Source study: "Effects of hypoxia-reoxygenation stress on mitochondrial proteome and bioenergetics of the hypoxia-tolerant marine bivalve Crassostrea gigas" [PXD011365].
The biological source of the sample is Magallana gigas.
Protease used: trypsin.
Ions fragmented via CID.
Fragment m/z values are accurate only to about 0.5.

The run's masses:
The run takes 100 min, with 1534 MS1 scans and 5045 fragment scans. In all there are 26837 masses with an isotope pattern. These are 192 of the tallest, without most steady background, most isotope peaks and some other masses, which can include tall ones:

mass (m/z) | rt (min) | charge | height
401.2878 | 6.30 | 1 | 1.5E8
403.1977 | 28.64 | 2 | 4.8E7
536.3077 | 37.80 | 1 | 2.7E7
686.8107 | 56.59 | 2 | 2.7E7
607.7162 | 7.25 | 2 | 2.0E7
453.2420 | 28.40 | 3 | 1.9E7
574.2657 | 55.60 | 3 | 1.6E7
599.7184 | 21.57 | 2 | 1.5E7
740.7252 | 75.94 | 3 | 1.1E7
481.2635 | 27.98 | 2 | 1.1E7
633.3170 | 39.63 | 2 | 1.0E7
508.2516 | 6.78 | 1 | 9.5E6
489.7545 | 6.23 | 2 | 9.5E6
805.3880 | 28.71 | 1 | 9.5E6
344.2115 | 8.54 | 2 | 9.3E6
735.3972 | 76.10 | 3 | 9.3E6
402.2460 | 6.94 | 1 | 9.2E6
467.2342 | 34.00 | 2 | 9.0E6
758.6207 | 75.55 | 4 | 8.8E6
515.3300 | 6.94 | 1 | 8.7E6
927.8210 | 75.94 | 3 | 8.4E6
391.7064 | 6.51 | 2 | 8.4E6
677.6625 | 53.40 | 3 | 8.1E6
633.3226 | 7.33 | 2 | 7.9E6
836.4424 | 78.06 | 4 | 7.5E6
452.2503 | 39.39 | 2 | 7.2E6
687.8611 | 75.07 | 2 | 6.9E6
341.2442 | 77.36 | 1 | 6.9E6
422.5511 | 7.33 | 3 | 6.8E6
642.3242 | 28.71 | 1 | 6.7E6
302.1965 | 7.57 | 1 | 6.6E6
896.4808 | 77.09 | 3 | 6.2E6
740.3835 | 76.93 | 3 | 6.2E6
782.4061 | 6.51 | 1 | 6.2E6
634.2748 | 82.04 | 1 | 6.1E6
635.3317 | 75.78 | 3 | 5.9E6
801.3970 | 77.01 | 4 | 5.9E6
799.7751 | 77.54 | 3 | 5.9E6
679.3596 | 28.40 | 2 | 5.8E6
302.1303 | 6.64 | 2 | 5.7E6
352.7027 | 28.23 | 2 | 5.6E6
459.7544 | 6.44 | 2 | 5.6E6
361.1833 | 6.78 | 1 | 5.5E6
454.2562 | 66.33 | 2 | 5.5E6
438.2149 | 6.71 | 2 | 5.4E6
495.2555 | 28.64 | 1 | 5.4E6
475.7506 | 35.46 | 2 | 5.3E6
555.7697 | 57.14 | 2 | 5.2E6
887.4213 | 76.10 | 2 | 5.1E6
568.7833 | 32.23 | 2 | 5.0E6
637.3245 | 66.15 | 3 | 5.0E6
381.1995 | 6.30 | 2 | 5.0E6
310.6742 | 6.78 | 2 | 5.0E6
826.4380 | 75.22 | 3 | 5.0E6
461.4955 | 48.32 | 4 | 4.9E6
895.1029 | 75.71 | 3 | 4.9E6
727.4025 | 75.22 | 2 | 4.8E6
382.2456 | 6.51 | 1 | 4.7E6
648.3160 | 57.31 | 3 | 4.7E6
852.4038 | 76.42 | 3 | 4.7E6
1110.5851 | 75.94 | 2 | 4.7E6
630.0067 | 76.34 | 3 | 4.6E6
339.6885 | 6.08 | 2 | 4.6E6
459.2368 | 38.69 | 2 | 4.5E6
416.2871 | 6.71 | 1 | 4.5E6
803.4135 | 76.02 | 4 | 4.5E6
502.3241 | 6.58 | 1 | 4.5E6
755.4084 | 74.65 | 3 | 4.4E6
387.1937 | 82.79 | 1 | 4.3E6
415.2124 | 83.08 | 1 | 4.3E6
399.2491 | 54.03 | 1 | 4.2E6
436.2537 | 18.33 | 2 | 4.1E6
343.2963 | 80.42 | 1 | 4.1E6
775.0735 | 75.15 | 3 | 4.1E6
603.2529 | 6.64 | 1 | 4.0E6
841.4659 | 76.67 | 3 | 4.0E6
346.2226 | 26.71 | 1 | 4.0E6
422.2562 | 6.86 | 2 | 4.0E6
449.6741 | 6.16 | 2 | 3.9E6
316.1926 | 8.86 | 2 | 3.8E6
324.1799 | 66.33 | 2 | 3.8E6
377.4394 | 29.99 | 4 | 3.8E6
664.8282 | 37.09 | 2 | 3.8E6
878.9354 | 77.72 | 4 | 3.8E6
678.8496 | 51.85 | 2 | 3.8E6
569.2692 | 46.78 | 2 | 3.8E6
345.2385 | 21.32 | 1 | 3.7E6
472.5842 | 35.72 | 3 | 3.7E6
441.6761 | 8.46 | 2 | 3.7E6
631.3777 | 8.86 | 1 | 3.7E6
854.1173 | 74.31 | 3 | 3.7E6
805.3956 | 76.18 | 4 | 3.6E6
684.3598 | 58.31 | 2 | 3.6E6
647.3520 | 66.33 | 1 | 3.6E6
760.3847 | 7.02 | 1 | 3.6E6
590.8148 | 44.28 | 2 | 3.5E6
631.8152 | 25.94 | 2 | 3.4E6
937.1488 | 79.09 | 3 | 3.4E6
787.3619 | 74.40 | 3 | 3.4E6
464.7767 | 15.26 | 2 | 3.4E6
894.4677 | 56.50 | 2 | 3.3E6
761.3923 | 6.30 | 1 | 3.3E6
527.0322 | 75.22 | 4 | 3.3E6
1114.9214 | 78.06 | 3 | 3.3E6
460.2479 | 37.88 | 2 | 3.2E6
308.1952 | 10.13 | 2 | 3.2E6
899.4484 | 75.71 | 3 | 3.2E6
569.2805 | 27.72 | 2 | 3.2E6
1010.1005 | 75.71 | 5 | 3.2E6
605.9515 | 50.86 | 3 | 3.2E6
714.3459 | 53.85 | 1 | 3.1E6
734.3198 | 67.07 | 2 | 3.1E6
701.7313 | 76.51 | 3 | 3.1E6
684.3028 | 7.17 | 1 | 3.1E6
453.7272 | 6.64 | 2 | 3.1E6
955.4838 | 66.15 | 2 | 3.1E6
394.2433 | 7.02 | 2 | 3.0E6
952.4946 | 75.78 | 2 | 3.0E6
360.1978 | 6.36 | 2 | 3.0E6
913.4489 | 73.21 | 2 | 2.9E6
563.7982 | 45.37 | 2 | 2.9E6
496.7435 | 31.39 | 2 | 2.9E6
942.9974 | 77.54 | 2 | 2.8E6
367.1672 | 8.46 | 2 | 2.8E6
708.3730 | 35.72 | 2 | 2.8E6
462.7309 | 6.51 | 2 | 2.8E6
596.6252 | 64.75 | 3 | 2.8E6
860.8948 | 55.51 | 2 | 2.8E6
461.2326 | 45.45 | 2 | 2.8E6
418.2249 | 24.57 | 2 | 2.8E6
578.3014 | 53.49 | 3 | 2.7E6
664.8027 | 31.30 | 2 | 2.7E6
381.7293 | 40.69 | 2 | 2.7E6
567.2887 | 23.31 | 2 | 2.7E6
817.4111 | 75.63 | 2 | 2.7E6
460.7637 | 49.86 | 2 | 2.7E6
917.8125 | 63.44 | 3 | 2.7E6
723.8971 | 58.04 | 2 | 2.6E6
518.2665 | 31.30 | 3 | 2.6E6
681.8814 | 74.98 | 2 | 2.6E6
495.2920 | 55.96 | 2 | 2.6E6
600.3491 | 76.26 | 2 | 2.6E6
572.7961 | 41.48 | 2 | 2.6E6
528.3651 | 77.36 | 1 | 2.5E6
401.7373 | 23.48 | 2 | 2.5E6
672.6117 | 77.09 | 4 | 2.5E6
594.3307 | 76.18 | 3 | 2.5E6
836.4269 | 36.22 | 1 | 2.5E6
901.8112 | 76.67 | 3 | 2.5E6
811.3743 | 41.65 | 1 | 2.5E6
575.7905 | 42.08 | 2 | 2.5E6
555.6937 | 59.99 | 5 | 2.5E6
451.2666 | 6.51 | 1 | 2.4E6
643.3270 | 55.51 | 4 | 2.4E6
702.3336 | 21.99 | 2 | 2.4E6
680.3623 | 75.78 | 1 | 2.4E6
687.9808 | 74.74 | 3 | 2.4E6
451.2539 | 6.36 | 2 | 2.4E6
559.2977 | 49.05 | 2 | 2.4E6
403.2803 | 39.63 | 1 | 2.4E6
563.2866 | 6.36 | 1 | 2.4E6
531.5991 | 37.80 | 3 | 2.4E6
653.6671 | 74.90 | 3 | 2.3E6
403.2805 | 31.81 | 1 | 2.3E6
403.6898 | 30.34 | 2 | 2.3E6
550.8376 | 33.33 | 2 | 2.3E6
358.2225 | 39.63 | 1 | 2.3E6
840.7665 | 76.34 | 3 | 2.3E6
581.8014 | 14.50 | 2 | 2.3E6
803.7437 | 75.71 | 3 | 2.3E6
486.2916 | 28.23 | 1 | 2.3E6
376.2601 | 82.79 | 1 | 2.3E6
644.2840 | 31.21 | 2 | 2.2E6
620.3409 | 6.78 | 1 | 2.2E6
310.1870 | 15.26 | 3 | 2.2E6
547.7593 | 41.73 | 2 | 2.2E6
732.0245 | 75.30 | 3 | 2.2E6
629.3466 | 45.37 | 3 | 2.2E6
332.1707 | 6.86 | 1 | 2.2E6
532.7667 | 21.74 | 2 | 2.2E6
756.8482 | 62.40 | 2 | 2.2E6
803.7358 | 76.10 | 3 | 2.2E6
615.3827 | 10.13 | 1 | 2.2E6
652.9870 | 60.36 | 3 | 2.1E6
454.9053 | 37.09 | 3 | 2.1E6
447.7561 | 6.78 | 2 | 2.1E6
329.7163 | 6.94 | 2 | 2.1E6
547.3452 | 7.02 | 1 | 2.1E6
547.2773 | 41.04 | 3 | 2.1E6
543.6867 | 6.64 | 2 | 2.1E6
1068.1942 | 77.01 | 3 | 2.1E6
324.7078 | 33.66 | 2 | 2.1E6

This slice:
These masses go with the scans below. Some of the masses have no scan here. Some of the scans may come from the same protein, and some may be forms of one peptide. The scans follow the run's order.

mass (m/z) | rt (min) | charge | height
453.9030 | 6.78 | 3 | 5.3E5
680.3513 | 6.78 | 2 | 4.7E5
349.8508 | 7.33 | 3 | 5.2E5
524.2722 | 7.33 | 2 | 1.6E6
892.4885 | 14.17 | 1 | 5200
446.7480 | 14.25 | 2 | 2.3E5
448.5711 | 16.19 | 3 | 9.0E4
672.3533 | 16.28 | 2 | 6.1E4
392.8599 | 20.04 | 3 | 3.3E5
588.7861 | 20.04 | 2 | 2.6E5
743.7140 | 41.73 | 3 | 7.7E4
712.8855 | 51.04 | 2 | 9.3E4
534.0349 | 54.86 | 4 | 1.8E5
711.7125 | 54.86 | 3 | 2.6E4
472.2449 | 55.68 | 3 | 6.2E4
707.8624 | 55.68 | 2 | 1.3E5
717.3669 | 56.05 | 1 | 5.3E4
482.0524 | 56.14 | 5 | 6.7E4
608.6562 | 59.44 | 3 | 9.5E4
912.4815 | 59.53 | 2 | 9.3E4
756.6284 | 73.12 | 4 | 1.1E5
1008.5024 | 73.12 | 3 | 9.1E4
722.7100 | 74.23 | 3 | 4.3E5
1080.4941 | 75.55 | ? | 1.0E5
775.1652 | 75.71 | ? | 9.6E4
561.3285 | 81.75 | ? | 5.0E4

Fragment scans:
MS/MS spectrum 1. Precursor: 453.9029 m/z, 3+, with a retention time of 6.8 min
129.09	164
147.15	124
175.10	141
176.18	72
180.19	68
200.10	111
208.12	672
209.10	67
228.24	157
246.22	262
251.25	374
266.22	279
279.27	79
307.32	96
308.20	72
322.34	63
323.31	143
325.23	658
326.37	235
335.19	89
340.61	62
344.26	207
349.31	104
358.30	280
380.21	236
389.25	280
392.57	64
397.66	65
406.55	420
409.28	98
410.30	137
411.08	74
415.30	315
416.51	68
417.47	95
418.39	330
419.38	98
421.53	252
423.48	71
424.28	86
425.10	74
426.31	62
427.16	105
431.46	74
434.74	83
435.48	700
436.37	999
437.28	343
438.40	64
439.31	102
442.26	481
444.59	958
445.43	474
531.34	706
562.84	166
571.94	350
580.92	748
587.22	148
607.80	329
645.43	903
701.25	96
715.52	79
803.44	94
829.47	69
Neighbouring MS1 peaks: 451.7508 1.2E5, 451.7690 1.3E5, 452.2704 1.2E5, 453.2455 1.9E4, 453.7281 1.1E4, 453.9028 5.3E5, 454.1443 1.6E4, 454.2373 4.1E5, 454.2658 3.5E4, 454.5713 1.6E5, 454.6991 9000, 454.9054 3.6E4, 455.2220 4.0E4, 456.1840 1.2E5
First choice: AKPIM[Oxidation]SANPSEAK 0.99
Protein: NADH dehydrogenase [ubiquinone] 1 alpha subcomplex subunit 6 (A0A8W8IPF4, Magallana gigas)
Assigned peaks:
129.09	164	y1-H2O
147.15	124	y1
175.10	141	?
176.18	72	?
180.19	68	?
200.10	111	b2
208.12	672	?
209.10	67	?
228.24	157	?
246.22	262	?
251.25	374	?
266.22	279	y5++
279.27	79	?
307.32	96	?
308.20	72	?
322.34	63	?
323.31	143	?
325.23	658	?
326.37	235	?
335.19	89	?
340.61	62	?
344.26	207	?
349.31	104	b7-H2O++
358.30	280	b7++
380.21	236	?
389.25	280	?
392.57	64	?
397.66	65	?
406.55	420	?
409.28	98	?
410.30	137	b4
411.08	74	?
415.30	315	b8++
416.51	68	?
417.47	95	?
418.39	330	?
419.38	98	?
421.53	252	?
423.48	71	?
424.28	86	?
425.10	74	?
426.31	62	?
427.16	105	?
431.46	74	?
434.74	83	?
435.48	700	?
436.37	999	?
437.28	343	?
438.40	64	?
439.31	102	?
442.26	481	?
444.59	958	?
445.43	474	?
531.34	706	y5
562.84	166	b11-H2O++
571.94	350	b11++
580.92	748	y11++
587.22	148	?
607.80	329	?
645.43	903	?
701.25	96	?
715.52	79	b7
803.44	94	y8
829.47	69	b8

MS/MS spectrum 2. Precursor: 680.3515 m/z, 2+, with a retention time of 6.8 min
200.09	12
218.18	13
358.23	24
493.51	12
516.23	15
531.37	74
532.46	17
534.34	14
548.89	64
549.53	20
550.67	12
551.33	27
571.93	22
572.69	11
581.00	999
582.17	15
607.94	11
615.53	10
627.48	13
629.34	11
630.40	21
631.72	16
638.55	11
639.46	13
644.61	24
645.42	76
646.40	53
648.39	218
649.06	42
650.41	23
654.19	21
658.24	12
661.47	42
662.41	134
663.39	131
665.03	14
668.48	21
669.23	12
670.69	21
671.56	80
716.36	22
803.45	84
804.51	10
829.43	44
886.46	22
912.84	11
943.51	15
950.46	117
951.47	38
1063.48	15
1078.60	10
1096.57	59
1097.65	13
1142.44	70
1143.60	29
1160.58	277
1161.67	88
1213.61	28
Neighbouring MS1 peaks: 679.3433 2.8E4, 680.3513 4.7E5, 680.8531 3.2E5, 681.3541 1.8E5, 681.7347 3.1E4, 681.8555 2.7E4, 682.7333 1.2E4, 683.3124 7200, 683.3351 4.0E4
The same neutral mass as scan 1, in a different charge state and at about the same time. Recurring here: scan 1's b8, y5, y8 and y11++.
First choice: AKPIM[Oxidation]SANPSEAK 0.99
Protein: NADH dehydrogenase [ubiquinone] 1 alpha subcomplex subunit 6 (A0A8W8IPF4, Magallana gigas)
Assigned peaks:
200.09	12	?
218.18	13	y2
358.23	24	?
493.51	12	?
516.23	15	?
531.37	74	y5
532.46	17	y5 isotope
534.34	14	?
548.89	64	?
549.53	20	?
550.67	12	?
551.33	27	?
571.93	22	?
572.69	11	?
581.00	999	y11++
582.17	15	?
607.94	11	?
615.53	10	?
627.48	13	?
629.34	11	?
630.40	21	?
631.72	16	?
638.55	11	?
639.46	13	?
644.61	24	?
645.42	76	y6
646.40	53	?
648.39	218	?
649.06	42	?
650.41	23	?
654.19	21	?
658.24	12	?
661.47	42	?
662.41	134	?
663.39	131	?
665.03	14	?
668.48	21	?
669.23	12	?
670.69	21	?
671.56	80	precursor-H2O++
716.36	22	y7
803.45	84	y8
804.51	10	y8 isotope
829.43	44	b8
886.46	22	?
912.84	11	?
943.51	15	?
950.46	117	y9
951.47	38	y9 isotope
1063.48	15	?
1078.60	10	?
1096.57	59	?
1097.65	13	?
1142.44	70	?
1143.60	29	?
1160.58	277	y11
1161.67	88	y11 isotope
1213.61	28	b12

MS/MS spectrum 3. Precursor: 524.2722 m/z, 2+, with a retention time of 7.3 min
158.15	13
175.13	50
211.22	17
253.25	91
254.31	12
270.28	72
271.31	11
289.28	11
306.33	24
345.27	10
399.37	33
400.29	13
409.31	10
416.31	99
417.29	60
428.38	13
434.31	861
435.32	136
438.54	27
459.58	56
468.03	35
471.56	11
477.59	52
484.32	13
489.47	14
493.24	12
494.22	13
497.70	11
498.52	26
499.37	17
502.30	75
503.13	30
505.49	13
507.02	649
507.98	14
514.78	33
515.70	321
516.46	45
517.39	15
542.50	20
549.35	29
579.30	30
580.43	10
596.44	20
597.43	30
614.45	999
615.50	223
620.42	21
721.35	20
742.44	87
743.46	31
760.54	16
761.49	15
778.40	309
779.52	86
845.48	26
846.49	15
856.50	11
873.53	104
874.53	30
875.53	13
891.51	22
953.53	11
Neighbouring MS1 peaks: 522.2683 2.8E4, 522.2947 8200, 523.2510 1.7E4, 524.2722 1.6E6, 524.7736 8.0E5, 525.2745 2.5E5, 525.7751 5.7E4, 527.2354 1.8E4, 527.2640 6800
First choice: LRGTADQMR 0.99
Protein: G protein gamma domain-containing protein (A0A8W8K6A2, Magallana gigas)
Assigned peaks:
158.15	13	?
175.13	50	y1
211.22	17	?
253.25	91	b2-NH3
254.31	12	?
270.28	72	b2
271.31	11	?
289.28	11	?
306.33	24	y2
345.27	10	?
399.37	33	?
400.29	13	?
409.31	10	?
416.31	99	y3-H2O
417.29	60	?
428.38	13	?
434.31	861	y3
435.32	136	y3 isotope
438.54	27	?
459.58	56	?
468.03	35	y8++
471.56	11	?
477.59	52	?
484.32	13	?
489.47	14	?
493.24	12	?
494.22	13	?
497.70	11	?
498.52	26	?
499.37	17	?
502.30	75	?
503.13	30	?
505.49	13	?
507.02	649	?
507.98	14	?
514.78	33	?
515.70	321	precursor-H2O++
516.46	45	?
517.39	15	?
542.50	20	?
549.35	29	y4
579.30	30	?
580.43	10	?
596.44	20	b6-H2O
597.43	30	b6-NH3
614.45	999	b6
615.50	223	b6 isotope
620.42	21	y5
721.35	20	?
742.44	87	b7
743.46	31	b7 isotope
760.54	16	?
761.49	15	?
778.40	309	y7
779.52	86	y7 isotope
845.48	26	a8
846.49	15	?
856.50	11	?
873.53	104	b8
874.53	30	b8 isotope
875.53	13	?
891.51	22	?
953.53	11	?

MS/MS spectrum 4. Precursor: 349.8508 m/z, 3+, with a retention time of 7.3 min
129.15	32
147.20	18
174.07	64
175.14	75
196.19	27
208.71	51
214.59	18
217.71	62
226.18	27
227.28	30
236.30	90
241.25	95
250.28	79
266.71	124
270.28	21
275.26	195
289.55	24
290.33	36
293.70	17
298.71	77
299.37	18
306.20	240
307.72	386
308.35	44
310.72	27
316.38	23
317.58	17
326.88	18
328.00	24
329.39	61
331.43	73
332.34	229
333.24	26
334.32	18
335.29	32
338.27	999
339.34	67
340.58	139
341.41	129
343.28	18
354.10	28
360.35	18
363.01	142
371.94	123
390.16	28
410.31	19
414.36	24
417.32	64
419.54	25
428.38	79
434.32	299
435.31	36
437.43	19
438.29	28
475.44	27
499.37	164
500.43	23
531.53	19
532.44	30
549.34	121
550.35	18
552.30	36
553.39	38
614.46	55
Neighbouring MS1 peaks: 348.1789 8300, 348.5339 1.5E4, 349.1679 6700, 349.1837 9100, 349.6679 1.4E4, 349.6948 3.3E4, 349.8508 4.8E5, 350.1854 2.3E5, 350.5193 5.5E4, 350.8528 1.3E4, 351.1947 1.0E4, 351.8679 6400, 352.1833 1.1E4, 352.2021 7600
The same neutral mass as scan 3, in a different charge state and at about the same time. The peaks in common include that scan's b2, b6, y1, y2, y3 and y4.
First choice: LRGTADQMR 0.99
Protein: G protein gamma domain-containing protein (A0A8W8K6A2, Magallana gigas)
Assigned peaks:
129.15	32	?
147.20	18	?
174.07	64	?
175.14	75	y1
196.19	27	?
208.71	51	?
214.59	18	?
217.71	62	?
226.18	27	?
227.28	30	?
236.30	90	?
241.25	95	b5-H2O++
250.28	79	?
266.71	124	?
270.28	21	b2
275.26	195	y4++
289.55	24	?
290.33	36	?
293.70	17	?
298.71	77	?
299.37	18	?
306.20	240	y2
307.72	386	b6++
308.35	44	?
310.72	27	y5++
316.38	23	?
317.58	17	?
326.88	18	?
328.00	24	?
329.39	61	?
331.43	73	?
332.34	229	?
333.24	26	?
334.32	18	?
335.29	32	?
338.27	999	?
339.34	67	?
340.58	139	?
341.41	129	?
343.28	18	?
354.10	28	?
360.35	18	?
363.01	142	b7-H2O++
371.94	123	b7++
390.16	28	?
410.31	19	?
414.36	24	?
417.32	64	?
419.54	25	?
428.38	79	b4
434.32	299	y3
435.31	36	y3 isotope
437.43	19	?
438.29	28	?
475.44	27	?
499.37	164	b5
500.43	23	b5 isotope
531.53	19	?
532.44	30	?
549.34	121	y4
550.35	18	y4 isotope
552.30	36	?
553.39	38	?
614.46	55	b6

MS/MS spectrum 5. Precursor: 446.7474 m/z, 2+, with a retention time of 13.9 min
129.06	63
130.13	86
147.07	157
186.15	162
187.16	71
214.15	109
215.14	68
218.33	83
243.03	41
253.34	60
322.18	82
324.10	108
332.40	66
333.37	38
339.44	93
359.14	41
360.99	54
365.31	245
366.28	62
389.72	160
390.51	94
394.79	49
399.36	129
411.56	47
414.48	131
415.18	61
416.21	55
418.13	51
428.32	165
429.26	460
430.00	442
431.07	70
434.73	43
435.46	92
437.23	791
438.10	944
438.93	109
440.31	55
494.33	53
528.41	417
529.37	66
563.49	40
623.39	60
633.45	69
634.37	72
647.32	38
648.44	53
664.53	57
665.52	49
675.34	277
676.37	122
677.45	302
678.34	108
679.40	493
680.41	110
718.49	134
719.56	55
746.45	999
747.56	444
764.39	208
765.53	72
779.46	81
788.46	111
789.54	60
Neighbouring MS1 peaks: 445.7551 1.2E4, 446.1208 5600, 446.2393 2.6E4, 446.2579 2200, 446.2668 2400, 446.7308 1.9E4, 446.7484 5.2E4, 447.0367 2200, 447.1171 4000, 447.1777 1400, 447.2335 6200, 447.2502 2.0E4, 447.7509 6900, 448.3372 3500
First choice: LREEFAK 0.90
Protein: NADH dehydrogenase [ubiquinone] 1 alpha subcomplex subunit 6 (A0A8W8IPF4, Magallana gigas)
Assigned peaks:
129.06	63	?
130.13	86	y1-NH3
147.07	157	y1
186.15	162	?
187.16	71	?
214.15	109	?
215.14	68	?
218.33	83	y2
243.03	41	?
253.34	60	b2-NH3
322.18	82	?
324.10	108	?
332.40	66	?
333.37	38	?
339.44	93	?
359.14	41	?
360.99	54	?
365.31	245	y3
366.28	62	y3 isotope
389.72	160	?
390.51	94	?
394.79	49	?
399.36	129	b3
411.56	47	?
414.48	131	?
415.18	61	?
416.21	55	?
418.13	51	?
428.32	165	?
429.26	460	?
430.00	442	?
431.07	70	?
434.73	43	?
435.46	92	?
437.23	791	?
438.10	944	precursor-H2O++
438.93	109	?
440.31	55	?
494.33	53	y4
528.41	417	b4
529.37	66	b4 isotope
563.49	40	?
623.39	60	y5
633.45	69	?
634.37	72	?
647.32	38	?
648.44	53	?
664.53	57	?
665.52	49	?
675.34	277	b5
676.37	122	b5 isotope
677.45	302	?
678.34	108	?
679.40	493	?
680.41	110	?
718.49	134	a6
719.56	55	?
746.45	999	b6
747.56	444	b6 isotope
764.39	208	?
765.53	72	?
779.46	81	y6
788.46	111	?
789.54	60	?

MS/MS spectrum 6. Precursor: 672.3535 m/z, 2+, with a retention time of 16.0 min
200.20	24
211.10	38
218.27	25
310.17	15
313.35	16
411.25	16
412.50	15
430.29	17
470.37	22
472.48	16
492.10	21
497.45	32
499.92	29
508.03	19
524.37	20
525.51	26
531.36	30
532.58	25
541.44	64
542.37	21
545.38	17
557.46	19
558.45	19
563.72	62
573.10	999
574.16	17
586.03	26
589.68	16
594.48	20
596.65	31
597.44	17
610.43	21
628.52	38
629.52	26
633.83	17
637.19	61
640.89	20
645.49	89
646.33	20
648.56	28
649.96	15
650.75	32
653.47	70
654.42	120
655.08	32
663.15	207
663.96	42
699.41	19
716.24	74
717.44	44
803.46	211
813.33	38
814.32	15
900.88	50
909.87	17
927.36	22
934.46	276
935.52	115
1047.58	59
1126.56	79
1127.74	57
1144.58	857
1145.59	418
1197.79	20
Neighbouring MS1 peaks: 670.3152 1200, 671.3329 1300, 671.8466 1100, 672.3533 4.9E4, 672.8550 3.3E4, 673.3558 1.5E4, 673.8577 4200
Compared with scan 1, the neutral mass is about 15.99 Da lighter. Recurring here: that scan's y5 and y8. Shifted by that mass, divided by the ion's charge: scan 1's b8 to 813.33, y11++ to 573.10.
First choice: AKPIMSANPSEAK 0.99
Protein: NADH dehydrogenase [ubiquinone] 1 alpha subcomplex subunit 6 (A0A8W8IPF4, Magallana gigas)
Assigned peaks:
200.20	24	?
211.10	38	?
218.27	25	y2
310.17	15	?
313.35	16	?
411.25	16	?
412.50	15	?
430.29	17	?
470.37	22	?
472.48	16	?
492.10	21	?
497.45	32	?
499.92	29	?
508.03	19	?
524.37	20	?
525.51	26	?
531.36	30	y5
532.58	25	?
541.44	64	b5
542.37	21	b5 isotope
545.38	17	?
557.46	19	?
558.45	19	?
563.72	62	?
573.10	999	y11++
574.16	17	?
586.03	26	?
589.68	16	?
594.48	20	?
596.65	31	?
597.44	17	?
610.43	21	b6-H2O
628.52	38	?
629.52	26	?
633.83	17	?
637.19	61	?
640.89	20	?
645.49	89	y6
646.33	20	y6 isotope
648.56	28	?
649.96	15	?
650.75	32	?
653.47	70	?
654.42	120	?
655.08	32	?
663.15	207	precursor-H2O++
663.96	42	?
699.41	19	?
716.24	74	?
717.44	44	?
803.46	211	y8
813.33	38	b8
814.32	15	b8 isotope
900.88	50	?
909.87	17	?
927.36	22	?
934.46	276	y9
935.52	115	y9 isotope
1047.58	59	y10
1126.56	79	?
1127.74	57	?
1144.58	857	y11
1145.59	418	y11 isotope
1197.79	20	?

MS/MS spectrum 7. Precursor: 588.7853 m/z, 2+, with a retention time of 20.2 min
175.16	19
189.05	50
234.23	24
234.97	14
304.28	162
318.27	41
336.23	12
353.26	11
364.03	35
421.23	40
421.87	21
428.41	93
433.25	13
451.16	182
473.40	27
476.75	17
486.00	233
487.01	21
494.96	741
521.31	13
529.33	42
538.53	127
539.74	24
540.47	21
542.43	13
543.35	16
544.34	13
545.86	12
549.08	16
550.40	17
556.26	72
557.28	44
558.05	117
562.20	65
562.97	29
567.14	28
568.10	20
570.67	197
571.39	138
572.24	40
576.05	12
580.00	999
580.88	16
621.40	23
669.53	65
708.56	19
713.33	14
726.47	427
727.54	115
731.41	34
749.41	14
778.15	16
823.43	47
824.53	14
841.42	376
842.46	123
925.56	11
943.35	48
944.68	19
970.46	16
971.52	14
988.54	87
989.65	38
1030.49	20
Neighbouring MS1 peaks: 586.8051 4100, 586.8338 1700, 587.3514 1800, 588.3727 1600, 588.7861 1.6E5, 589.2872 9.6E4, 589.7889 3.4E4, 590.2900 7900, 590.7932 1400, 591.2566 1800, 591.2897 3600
First choice: TSFN[Deamidated]GLQGHSK 0.99
Protein: Uncharacterized protein (A0A8W8HMN8, Magallana gigas)
Assigned peaks:
175.16	19	?
189.05	50	b2
234.23	24	y2
234.97	14	?
304.28	162	?
318.27	41	b3-H2O
336.23	12	?
353.26	11	?
364.03	35	?
421.23	40	y8++
421.87	21	?
428.41	93	y4
433.25	13	?
451.16	182	b4
473.40	27	?
476.75	17	?
486.00	233	y9-H2O++
487.01	21	?
494.96	741	y9++
521.31	13	?
529.33	42	?
538.53	127	y10++
539.74	24	?
540.47	21	?
542.43	13	?
543.35	16	?
544.34	13	?
545.86	12	?
549.08	16	?
550.40	17	?
556.26	72	y5
557.28	44	?
558.05	117	?
562.20	65	?
562.97	29	?
567.14	28	?
568.10	20	?
570.67	197	?
571.39	138	?
572.24	40	?
576.05	12	?
580.00	999	precursor-H2O++
580.88	16	?
621.40	23	b6
669.53	65	y6
708.56	19	?
713.33	14	?
726.47	427	y7
727.54	115	y7 isotope
731.41	34	b7-H2O
749.41	14	?
778.15	16	?
823.43	47	y8-H2O
824.53	14	y8-H2O isotope
841.42	376	y8
842.46	123	y8 isotope
925.56	11	?
943.35	48	b9
944.68	19	?
970.46	16	?
971.52	14	?
988.54	87	y9
989.65	38	y9 isotope
1030.49	20	b10

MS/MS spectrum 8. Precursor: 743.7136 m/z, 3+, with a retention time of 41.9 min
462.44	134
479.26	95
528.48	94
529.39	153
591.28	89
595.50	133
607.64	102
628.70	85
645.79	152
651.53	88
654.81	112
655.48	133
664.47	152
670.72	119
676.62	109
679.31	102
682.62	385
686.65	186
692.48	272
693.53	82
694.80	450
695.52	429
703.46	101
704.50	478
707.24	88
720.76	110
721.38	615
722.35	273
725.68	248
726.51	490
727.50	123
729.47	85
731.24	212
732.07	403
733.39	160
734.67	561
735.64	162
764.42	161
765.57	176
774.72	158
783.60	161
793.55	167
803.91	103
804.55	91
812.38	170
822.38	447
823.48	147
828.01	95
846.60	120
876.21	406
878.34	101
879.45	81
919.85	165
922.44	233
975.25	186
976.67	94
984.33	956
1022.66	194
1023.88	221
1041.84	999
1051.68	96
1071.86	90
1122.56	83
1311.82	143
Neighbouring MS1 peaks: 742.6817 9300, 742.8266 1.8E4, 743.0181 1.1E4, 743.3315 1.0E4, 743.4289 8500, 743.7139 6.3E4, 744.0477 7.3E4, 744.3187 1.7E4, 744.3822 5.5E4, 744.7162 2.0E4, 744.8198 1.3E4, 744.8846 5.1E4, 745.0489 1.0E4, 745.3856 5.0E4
First choice: LAPPKEVSQASVTVTGGKSEDE 0.99
Protein: SH3 domain-binding glutamic acid-rich-like protein (A0A8W8J2U6, Magallana gigas)
Assigned peaks:
462.44	134	?
479.26	95	y4
528.48	94	?
529.39	153	?
591.28	89	?
595.50	133	?
607.64	102	?
628.70	85	?
645.79	152	?
651.53	88	?
654.81	112	b13++
655.48	133	?
664.47	152	y6
670.72	119	?
676.62	109	?
679.31	102	?
682.62	385	y20+++
686.65	186	?
692.48	272	?
693.53	82	?
694.80	450	b21+++
695.52	429	?
703.46	101	?
704.50	478	y14++ or b14++
707.24	88	?
720.76	110	?
721.38	615	y7
722.35	273	y7 isotope
725.68	248	?
726.51	490	?
727.50	123	?
729.47	85	?
731.24	212	?
732.07	403	?
733.39	160	?
734.67	561	?
735.64	162	?
764.42	161	?
765.57	176	?
774.72	158	?
783.60	161	b16++
793.55	167	?
803.91	103	?
804.55	91	?
812.38	170	b17++
822.38	447	y8
823.48	147	y8 isotope
828.01	95	?
846.60	120	?
876.21	406	b18++
878.34	101	?
879.45	81	?
919.85	165	b19++
922.44	233	?
975.25	186	?
976.67	94	?
984.33	956	b20++
1022.66	194	y10
1023.88	221	?
1041.84	999	b21++
1051.68	96	?
1071.86	90	?
1122.56	83	?
1311.82	143	?

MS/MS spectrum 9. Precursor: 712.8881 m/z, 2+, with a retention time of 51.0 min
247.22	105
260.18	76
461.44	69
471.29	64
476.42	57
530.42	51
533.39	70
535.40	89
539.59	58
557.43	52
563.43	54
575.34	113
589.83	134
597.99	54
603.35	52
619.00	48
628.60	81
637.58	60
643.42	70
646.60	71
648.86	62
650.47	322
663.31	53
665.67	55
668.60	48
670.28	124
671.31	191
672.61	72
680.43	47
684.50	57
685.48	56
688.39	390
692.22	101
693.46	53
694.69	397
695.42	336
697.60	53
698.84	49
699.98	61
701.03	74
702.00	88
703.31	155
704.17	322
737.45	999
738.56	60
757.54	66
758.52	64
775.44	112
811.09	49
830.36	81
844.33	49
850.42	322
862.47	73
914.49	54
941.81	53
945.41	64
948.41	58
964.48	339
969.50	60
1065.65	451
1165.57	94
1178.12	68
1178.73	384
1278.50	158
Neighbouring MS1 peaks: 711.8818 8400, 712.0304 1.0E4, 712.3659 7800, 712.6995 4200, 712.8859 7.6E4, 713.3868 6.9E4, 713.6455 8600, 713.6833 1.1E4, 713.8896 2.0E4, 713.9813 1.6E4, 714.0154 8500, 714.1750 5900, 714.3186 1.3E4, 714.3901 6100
First choice: VFITNISSSTDIK 0.99
Protein: SH3 domain-binding glutamic acid-rich-like protein (A0A8W8J2U6, Magallana gigas)
Assigned peaks:
247.22	105	b2
260.18	76	y2
461.44	69	?
471.29	64	?
476.42	57	y4
530.42	51	?
533.39	70	y10++
535.40	89	?
539.59	58	?
557.43	52	b5-H2O
563.43	54	y5
575.34	113	b5
589.83	134	y11++
597.99	54	?
603.35	52	?
619.00	48	?
628.60	81	?
637.58	60	?
643.42	70	?
646.60	71	?
648.86	62	?
650.47	322	y6
663.31	53	y12++
665.67	55	?
668.60	48	?
670.28	124	b6-H2O
671.31	191	b6-NH3
672.61	72	?
680.43	47	?
684.50	57	?
685.48	56	?
688.39	390	b6
692.22	101	?
693.46	53	?
694.69	397	?
695.42	336	?
697.60	53	?
698.84	49	?
699.98	61	?
701.03	74	?
702.00	88	?
703.31	155	?
704.17	322	precursor-H2O++
737.45	999	y7
738.56	60	y7 isotope
757.54	66	b7-H2O
758.52	64	?
775.44	112	b7
811.09	49	?
830.36	81	?
844.33	49	?
850.42	322	y8
862.47	73	b8
914.49	54	?
941.81	53	?
945.41	64	?
948.41	58	?
964.48	339	y9
969.50	60	?
1065.65	451	y10
1165.57	94	b11
1178.12	68	?
1178.73	384	y11
1278.50	158	?

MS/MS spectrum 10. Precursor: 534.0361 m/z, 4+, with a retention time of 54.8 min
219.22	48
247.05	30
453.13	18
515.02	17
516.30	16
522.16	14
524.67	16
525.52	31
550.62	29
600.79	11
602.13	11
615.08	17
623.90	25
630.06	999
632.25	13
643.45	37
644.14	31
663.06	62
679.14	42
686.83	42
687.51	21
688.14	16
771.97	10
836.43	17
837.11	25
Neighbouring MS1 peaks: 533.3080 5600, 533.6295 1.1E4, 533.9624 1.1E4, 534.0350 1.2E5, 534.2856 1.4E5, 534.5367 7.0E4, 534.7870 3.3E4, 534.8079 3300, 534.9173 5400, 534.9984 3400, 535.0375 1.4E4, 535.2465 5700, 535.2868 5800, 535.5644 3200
First choice: FVSKEGEAGEAIVAIAEREK 0.99
Protein: UspA domain-containing protein (A0A8W8MRT0, Magallana gigas)
Assigned peaks:
219.22	48	a2
247.05	30	b2
453.13	18	?
515.02	17	?
516.30	16	?
522.16	14	?
524.67	16	?
525.52	31	?
550.62	29	y10++
600.79	11	?
602.13	11	?
615.08	17	?
623.90	25	?
630.06	999	y18+++
632.25	13	?
643.45	37	y12++
644.14	31	?
663.06	62	?
679.14	42	y13++
686.83	42	?
687.51	21	?
688.14	16	?
771.97	10	?
836.43	17	?
837.11	25	?

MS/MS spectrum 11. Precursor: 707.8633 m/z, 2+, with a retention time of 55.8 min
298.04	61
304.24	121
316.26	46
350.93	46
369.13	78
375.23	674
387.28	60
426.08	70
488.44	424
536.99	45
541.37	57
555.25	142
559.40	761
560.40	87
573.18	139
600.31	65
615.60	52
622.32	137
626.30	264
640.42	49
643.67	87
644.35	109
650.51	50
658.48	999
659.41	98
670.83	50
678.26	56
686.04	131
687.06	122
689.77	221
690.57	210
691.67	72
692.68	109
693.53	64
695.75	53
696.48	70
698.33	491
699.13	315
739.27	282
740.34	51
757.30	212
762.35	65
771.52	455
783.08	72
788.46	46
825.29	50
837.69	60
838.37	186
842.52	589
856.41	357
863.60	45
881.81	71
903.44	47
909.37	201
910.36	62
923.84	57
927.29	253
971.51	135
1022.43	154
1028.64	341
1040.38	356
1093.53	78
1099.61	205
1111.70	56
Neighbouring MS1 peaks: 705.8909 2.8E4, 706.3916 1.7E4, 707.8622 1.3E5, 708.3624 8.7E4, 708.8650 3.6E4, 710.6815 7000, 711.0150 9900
First choice: EGEAGEAIVAIAER 0.99
Protein: UspA domain-containing protein (A0A8W8MRT0, Magallana gigas)
Assigned peaks:
298.04	61	b3-H2O
304.24	121	y2
316.26	46	b3
350.93	46	?
369.13	78	b4-H2O
375.23	674	y3
387.28	60	b4
426.08	70	b5-H2O
488.44	424	y4
536.99	45	?
541.37	57	?
555.25	142	b6-H2O
559.40	761	y5
560.40	87	y5 isotope
573.18	139	b6
600.31	65	?
615.60	52	?
622.32	137	?
626.30	264	b7-H2O
640.42	49	y6-H2O
643.67	87	y13++
644.35	109	b7
650.51	50	?
658.48	999	y6
659.41	98	y6 isotope
670.83	50	?
678.26	56	?
686.04	131	?
687.06	122	?
689.77	221	?
690.57	210	?
691.67	72	?
692.68	109	?
693.53	64	?
695.75	53	?
696.48	70	?
698.33	491	?
699.13	315	?
739.27	282	b8-H2O
740.34	51	b8-H2O isotope
757.30	212	b8
762.35	65	?
771.52	455	y7
783.08	72	?
788.46	46	?
825.29	50	?
837.69	60	?
838.37	186	b9-H2O
842.52	589	y8
856.41	357	b9
863.60	45	?
881.81	71	?
903.44	47	?
909.37	201	b10-H2O
910.36	62	b10-H2O isotope
923.84	57	?
927.29	253	?
971.51	135	y9
1022.43	154	b11-H2O
1028.64	341	y10
1040.38	356	?
1093.53	78	b12-H2O
1099.61	205	y11
1111.70	56	b12

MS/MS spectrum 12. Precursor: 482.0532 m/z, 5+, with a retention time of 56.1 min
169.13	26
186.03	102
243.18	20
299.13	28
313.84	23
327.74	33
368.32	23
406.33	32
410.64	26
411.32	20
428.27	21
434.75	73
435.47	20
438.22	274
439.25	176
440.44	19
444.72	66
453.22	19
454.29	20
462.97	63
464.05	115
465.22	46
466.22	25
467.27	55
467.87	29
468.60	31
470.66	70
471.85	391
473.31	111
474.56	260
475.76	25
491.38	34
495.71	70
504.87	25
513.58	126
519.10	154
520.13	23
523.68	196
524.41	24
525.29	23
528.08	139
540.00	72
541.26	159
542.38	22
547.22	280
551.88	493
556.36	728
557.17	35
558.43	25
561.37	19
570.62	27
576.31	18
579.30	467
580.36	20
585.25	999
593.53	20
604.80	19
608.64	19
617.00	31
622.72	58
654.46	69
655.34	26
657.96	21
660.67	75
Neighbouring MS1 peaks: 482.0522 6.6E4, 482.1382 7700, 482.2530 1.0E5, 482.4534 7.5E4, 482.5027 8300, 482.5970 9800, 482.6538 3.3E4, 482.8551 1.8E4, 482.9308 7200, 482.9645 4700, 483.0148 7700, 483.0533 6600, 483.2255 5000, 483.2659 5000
First choice: GQLELINTVEHFNQKPHVM[Oxidation]R 0.90
Protein: NADH dehydrogenase [ubiquinone] 1 alpha subcomplex subunit 6 (A0A8W8IPF4, Magallana gigas)
Assigned peaks:
169.13	26	?
186.03	102	b2
243.18	20	?
299.13	28	b3
313.84	23	?
327.74	33	?
368.32	23	?
406.33	32	?
410.64	26	?
411.32	20	?
428.27	21	b4
434.75	73	?
435.47	20	?
438.22	274	?
439.25	176	?
440.44	19	?
444.72	66	?
453.22	19	?
454.29	20	?
462.97	63	?
464.05	115	?
465.22	46	?
466.22	25	?
467.27	55	?
467.87	29	?
468.60	31	?
470.66	70	?
471.85	391	?
473.31	111	?
474.56	260	?
475.76	25	?
491.38	34	?
495.71	70	?
504.87	25	?
513.58	126	y12+++ or y8++
519.10	154	?
520.13	23	?
523.68	196	?
524.41	24	?
525.29	23	?
528.08	139	?
540.00	72	?
541.26	159	b5 or y4-NH3
542.38	22	?
547.22	280	y13+++
551.88	493	?
556.36	728	?
557.17	35	?
558.43	25	?
561.37	19	?
570.62	27	?
576.31	18	?
579.30	467	?
580.36	20	?
585.25	999	y14+++
593.53	20	?
604.80	19	?
608.64	19	?
617.00	31	?
622.72	58	?
654.46	69	?
655.34	26	?
657.96	21	?
660.67	75	?

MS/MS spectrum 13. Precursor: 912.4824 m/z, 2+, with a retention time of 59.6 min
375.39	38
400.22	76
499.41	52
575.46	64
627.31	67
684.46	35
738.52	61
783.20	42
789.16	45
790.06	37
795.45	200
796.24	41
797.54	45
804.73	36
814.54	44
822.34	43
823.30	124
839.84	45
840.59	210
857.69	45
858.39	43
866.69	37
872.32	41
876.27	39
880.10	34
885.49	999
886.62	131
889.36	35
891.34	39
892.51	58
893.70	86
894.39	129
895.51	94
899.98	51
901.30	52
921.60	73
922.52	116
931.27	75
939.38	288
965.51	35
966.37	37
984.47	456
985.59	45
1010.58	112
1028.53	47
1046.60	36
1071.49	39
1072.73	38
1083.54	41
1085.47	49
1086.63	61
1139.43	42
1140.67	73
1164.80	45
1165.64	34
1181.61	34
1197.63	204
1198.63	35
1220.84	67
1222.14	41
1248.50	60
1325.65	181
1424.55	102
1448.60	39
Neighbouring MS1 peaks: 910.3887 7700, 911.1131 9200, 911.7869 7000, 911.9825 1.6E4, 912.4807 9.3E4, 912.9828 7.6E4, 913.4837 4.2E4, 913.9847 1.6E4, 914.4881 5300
First choice: DGNIVQGGVVPEAEQALK 0.90
Protein: Uncharacterized protein (A0A8W8IK76, Magallana gigas)
Assigned peaks:
375.39	38	?
400.22	76	b4
499.41	52	b5
575.46	64	?
627.31	67	b6
684.46	35	b7
738.52	61	?
783.20	42	?
789.16	45	?
790.06	37	?
795.45	200	?
796.24	41	?
797.54	45	?
804.73	36	?
814.54	44	?
822.34	43	b9-H2O
823.30	124	b9-NH3
839.84	45	?
840.59	210	b9
857.69	45	?
858.39	43	?
866.69	37	?
872.32	41	?
876.27	39	?
880.10	34	?
885.49	999	y8
886.62	131	y8 isotope
889.36	35	?
891.34	39	?
892.51	58	?
893.70	86	?
894.39	129	?
895.51	94	?
899.98	51	?
901.30	52	?
921.60	73	b10-H2O
922.52	116	b10-NH3
931.27	75	?
939.38	288	b10
965.51	35	?
966.37	37	?
984.47	456	y9
985.59	45	y9 isotope
1010.58	112	?
1028.53	47	?
1046.60	36	?
1071.49	39	?
1072.73	38	?
1083.54	41	y10
1085.47	49	?
1086.63	61	?
1139.43	42	?
1140.67	73	y11
1164.80	45	?
1165.64	34	?
1181.61	34	?
1197.63	204	y12
1198.63	35	y12 isotope
1220.84	67	?
1222.14	41	?
1248.50	60	?
1325.65	181	y13
1424.55	102	y14
1448.60	39	?

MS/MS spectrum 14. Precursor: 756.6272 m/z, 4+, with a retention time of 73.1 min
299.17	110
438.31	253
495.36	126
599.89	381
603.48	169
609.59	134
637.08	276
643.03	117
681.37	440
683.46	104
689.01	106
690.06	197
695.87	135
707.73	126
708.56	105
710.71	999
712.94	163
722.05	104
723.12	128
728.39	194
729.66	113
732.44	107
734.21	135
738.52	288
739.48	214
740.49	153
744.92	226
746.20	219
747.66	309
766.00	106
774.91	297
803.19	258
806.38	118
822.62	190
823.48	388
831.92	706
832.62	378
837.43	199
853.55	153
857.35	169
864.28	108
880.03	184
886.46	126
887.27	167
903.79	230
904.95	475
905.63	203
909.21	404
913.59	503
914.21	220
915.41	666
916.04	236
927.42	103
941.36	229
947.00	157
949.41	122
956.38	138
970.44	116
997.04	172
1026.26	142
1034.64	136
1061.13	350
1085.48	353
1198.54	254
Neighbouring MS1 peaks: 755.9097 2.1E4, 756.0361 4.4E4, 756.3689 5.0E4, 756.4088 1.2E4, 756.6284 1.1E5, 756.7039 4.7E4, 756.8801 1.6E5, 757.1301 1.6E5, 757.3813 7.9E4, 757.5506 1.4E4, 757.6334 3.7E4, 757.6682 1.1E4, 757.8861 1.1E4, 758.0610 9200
First choice: NALAQETEVELYNEFPDQIKLTNDTK 0.90
Protein: Ras-related protein Rab-7a (CGI_10001648, K1PZ08, Magallana gigas)
Assigned peaks:
299.17	110	b3
438.31	253	?
495.36	126	?
599.89	381	b11++
603.48	169	?
609.59	134	?
637.08	276	y11++
643.03	117	?
681.37	440	b12++
683.46	104	?
689.01	106	?
690.06	197	?
695.87	135	?
707.73	126	?
708.56	105	?
710.71	999	y12++
712.94	163	?
722.05	104	?
723.12	128	?
728.39	194	b7
729.66	113	?
732.44	107	?
734.21	135	?
738.52	288	b13++
739.48	214	?
740.49	153	?
744.92	226	?
746.20	219	?
747.66	309	?
766.00	106	?
774.91	297	y13++
803.19	258	b14++
806.38	118	?
822.62	190	?
823.48	388	?
831.92	706	y14++
832.62	378	?
837.43	199	?
853.55	153	?
857.35	169	b8
864.28	108	?
880.03	184	?
886.46	126	?
887.27	167	?
903.79	230	?
904.95	475	?
905.63	203	?
909.21	404	y23+++
913.59	503	y15++
914.21	220	?
915.41	666	?
916.04	236	b16-H2O++
927.42	103	?
941.36	229	?
947.00	157	y24+++
949.41	122	?
956.38	138	b9
970.44	116	y16++ or y25+++
997.04	172	?
1026.26	142	?
1034.64	136	y17++
1061.13	350	?
1085.48	353	b10
1198.54	254	b11

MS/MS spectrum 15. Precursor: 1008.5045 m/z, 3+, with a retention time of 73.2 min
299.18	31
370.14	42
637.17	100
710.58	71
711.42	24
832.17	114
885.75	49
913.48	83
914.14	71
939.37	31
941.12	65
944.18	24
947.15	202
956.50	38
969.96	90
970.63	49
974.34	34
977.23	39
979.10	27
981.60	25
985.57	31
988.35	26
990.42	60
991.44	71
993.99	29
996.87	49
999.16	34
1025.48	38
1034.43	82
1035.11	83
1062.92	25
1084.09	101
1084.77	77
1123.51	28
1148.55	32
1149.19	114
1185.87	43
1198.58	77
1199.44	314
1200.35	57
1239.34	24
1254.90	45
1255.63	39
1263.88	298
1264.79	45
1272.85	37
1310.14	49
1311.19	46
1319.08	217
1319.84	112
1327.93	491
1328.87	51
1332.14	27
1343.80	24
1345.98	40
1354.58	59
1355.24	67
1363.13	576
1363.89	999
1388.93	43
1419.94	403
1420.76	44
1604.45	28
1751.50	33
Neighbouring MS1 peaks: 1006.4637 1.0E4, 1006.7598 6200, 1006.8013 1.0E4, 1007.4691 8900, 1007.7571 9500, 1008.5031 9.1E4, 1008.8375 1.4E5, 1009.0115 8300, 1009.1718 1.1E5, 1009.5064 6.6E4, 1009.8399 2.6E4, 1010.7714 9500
The same neutral mass as scan 14, in a different charge state and at about the same time. Shared peaks include that scan's b3, b9, b11, y11++, y14++, y15++, y17++ and y24+++.
First choice: NALAQETEVELYNEFPDQIKLTNDTK 0.99
Protein: Ras-related protein Rab-7a (CGI_10001648, K1PZ08, Magallana gigas)
Assigned peaks:
299.18	31	b3
370.14	42	b4
637.17	100	y11++
710.58	71	?
711.42	24	?
832.17	114	y14++
885.75	49	?
913.48	83	y15++
914.14	71	?
939.37	31	b9-NH3
941.12	65	?
944.18	24	?
947.15	202	y24+++
956.50	38	b9
969.96	90	y16++
970.63	49	?
974.34	34	?
977.23	39	?
979.10	27	?
981.60	25	?
985.57	31	?
988.35	26	?
990.42	60	?
991.44	71	?
993.99	29	?
996.87	49	?
999.16	34	?
1025.48	38	?
1034.43	82	y17++
1035.11	83	?
1062.92	25	?
1084.09	101	y18++
1084.77	77	?
1123.51	28	?
1148.55	32	y19++
1149.19	114	?
1185.87	43	?
1198.58	77	b11
1199.44	314	y20++
1200.35	57	?
1239.34	24	?
1254.90	45	?
1255.63	39	?
1263.88	298	y21++
1264.79	45	?
1272.85	37	y11
1310.14	49	?
1311.19	46	?
1319.08	217	y22-H2O++ or y22-NH3++
1319.84	112	?
1327.93	491	y22++
1328.87	51	?
1332.14	27	?
1343.80	24	?
1345.98	40	?
1354.58	59	?
1355.24	67	?
1363.13	576	y23++
1363.89	999	?
1388.93	43	b24++
1419.94	403	y24++ or y12
1420.76	44	?
1604.45	28	?
1751.50	33	?

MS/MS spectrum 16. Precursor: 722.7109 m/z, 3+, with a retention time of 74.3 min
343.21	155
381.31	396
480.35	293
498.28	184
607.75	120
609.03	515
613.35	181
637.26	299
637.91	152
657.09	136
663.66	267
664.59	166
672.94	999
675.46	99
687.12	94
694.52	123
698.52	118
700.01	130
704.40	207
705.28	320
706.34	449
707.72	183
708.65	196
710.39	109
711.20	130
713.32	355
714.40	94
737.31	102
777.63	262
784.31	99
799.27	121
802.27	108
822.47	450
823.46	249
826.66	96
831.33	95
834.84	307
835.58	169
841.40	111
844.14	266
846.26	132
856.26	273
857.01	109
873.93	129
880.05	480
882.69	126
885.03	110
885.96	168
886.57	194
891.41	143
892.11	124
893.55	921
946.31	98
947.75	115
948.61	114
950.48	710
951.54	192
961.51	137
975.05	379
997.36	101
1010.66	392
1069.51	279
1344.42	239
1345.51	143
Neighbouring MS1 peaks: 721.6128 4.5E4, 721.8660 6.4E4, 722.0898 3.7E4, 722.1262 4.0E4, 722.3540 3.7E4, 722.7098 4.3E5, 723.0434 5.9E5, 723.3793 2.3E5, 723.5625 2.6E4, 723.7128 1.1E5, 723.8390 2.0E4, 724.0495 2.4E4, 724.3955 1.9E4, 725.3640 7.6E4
First choice: ATVLLDDINNFGAVNEVYAK 0.99
Protein: Uncharacterized protein (A0A8W8IK76, Magallana gigas)
Assigned peaks:
343.21	155	?
381.31	396	y3
480.35	293	y4 or b5-H2O
498.28	184	b5
607.75	120	?
609.03	515	b11++
613.35	181	b6
637.26	299	b12++
637.91	152	?
657.09	136	?
663.66	267	?
664.59	166	?
672.94	999	b13++
675.46	99	?
687.12	94	?
694.52	123	?
698.52	118	?
700.01	130	?
704.40	207	?
705.28	320	?
706.34	449	y6-NH3
707.72	183	?
708.65	196	?
710.39	109	b7-H2O
711.20	130	?
713.32	355	b14-H2O++
714.40	94	?
737.31	102	?
777.63	262	y14++
784.31	99	?
799.27	121	?
802.27	108	?
822.47	450	y7
823.46	249	?
826.66	96	?
831.33	95	?
834.84	307	y15++
835.58	169	?
841.40	111	b8
844.14	266	b16++
846.26	132	?
856.26	273	?
857.01	109	?
873.93	129	?
880.05	480	?
882.69	126	?
885.03	110	?
885.96	168	?
886.57	194	?
891.41	143	y16++
892.11	124	?
893.55	921	y8 or b17++
946.31	98	?
947.75	115	?
948.61	114	?
950.48	710	y9
951.54	192	y9 isotope
961.51	137	?
975.05	379	b18++
997.36	101	?
1010.66	392	b19++
1069.51	279	b10
1344.42	239	?
1345.51	143	?

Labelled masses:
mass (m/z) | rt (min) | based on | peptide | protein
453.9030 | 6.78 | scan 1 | AKPIM[Oxidation]SANPSEAK | NADH dehydrogenase [ubiquinone] 1 alpha subcomplex subunit 6 (A0A8W8IPF4)
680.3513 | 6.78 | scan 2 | AKPIM[Oxidation]SANPSEAK | NADH dehydrogenase [ubiquinone] 1 alpha subcomplex subunit 6 (A0A8W8IPF4)
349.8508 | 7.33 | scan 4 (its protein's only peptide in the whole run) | LRGTADQMR | G protein gamma domain-containing protein (A0A8W8K6A2) (rests on one peptide)
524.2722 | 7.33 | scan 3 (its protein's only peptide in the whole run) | LRGTADQMR | G protein gamma domain-containing protein (A0A8W8K6A2) (rests on one peptide)
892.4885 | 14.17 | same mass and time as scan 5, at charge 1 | LREEFAK | NADH dehydrogenase [ubiquinone] 1 alpha subcomplex subunit 6 (A0A8W8IPF4)
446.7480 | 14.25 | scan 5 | LREEFAK | NADH dehydrogenase [ubiquinone] 1 alpha subcomplex subunit 6 (A0A8W8IPF4)
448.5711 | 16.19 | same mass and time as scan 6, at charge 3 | AKPIMSANPSEAK | NADH dehydrogenase [ubiquinone] 1 alpha subcomplex subunit 6 (A0A8W8IPF4)
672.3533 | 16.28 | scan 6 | AKPIMSANPSEAK | NADH dehydrogenase [ubiquinone] 1 alpha subcomplex subunit 6 (A0A8W8IPF4)
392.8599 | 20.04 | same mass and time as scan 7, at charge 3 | TSFN[Deamidated]GLQGHSK | Uncharacterized protein (A0A8W8HMN8)
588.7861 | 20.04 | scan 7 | TSFN[Deamidated]GLQGHSK | Uncharacterized protein (A0A8W8HMN8)
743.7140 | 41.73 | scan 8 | LAPPKEVSQASVTVTGGKSEDE | SH3 domain-binding glutamic acid-rich-like protein (A0A8W8J2U6)
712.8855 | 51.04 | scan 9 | VFITNISSSTDIK | SH3 domain-binding glutamic acid-rich-like protein (A0A8W8J2U6)
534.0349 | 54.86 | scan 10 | FVSKEGEAGEAIVAIAEREK | UspA domain-containing protein (A0A8W8MRT0)
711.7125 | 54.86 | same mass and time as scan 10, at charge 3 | FVSKEGEAGEAIVAIAEREK | UspA domain-containing protein (A0A8W8MRT0)
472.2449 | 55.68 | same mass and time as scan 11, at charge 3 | EGEAGEAIVAIAER | UspA domain-containing protein (A0A8W8MRT0)
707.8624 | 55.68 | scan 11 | EGEAGEAIVAIAER | UspA domain-containing protein (A0A8W8MRT0)
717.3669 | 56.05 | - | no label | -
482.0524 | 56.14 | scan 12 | GQLELINTVEHFNQKPHVM[Oxidation]R | NADH dehydrogenase [ubiquinone] 1 alpha subcomplex subunit 6 (A0A8W8IPF4)
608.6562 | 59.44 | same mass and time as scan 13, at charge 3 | DGNIVQGGVVPEAEQALK | Uncharacterized protein (A0A8W8IK76)
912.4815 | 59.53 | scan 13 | DGNIVQGGVVPEAEQALK | Uncharacterized protein (A0A8W8IK76)
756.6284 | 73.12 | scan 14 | NALAQETEVELYNEFPDQIKLTNDTK | Ras-related protein Rab-7a (K1PZ08)
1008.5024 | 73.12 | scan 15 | NALAQETEVELYNEFPDQIKLTNDTK | Ras-related protein Rab-7a (K1PZ08)
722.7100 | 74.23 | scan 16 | ATVLLDDINNFGAVNEVYAK | Uncharacterized protein (A0A8W8IK76)
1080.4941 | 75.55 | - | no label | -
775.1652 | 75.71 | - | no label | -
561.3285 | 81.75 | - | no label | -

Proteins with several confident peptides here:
- Scans 1, 2, 5, 6 and 12: 3 peptides of NADH dehydrogenase [ubiquinone] 1 alpha subcomplex subunit 6 (A0A8W8IPF4, Magallana gigas). These scans cover residues 14-26, 60-66 and 83-102 of its 125 residues.
- Scans 8 and 9: 2 peptides of SH3 domain-binding glutamic acid-rich-like protein (A0A8W8J2U6, Magallana gigas). These scans cover residues 5-17 and 97-118 of its 118 residues.
- Scans 10 and 11: 2 peptides of UspA domain-containing protein (A0A8W8MRT0, Magallana gigas). These scans cover residues 87-106 of its 145 residues.
- Scans 13 and 16: 2 peptides of Uncharacterized protein (A0A8W8IK76, Magallana gigas). These scans cover residues 43-60 and 79-98 of its 136 residues.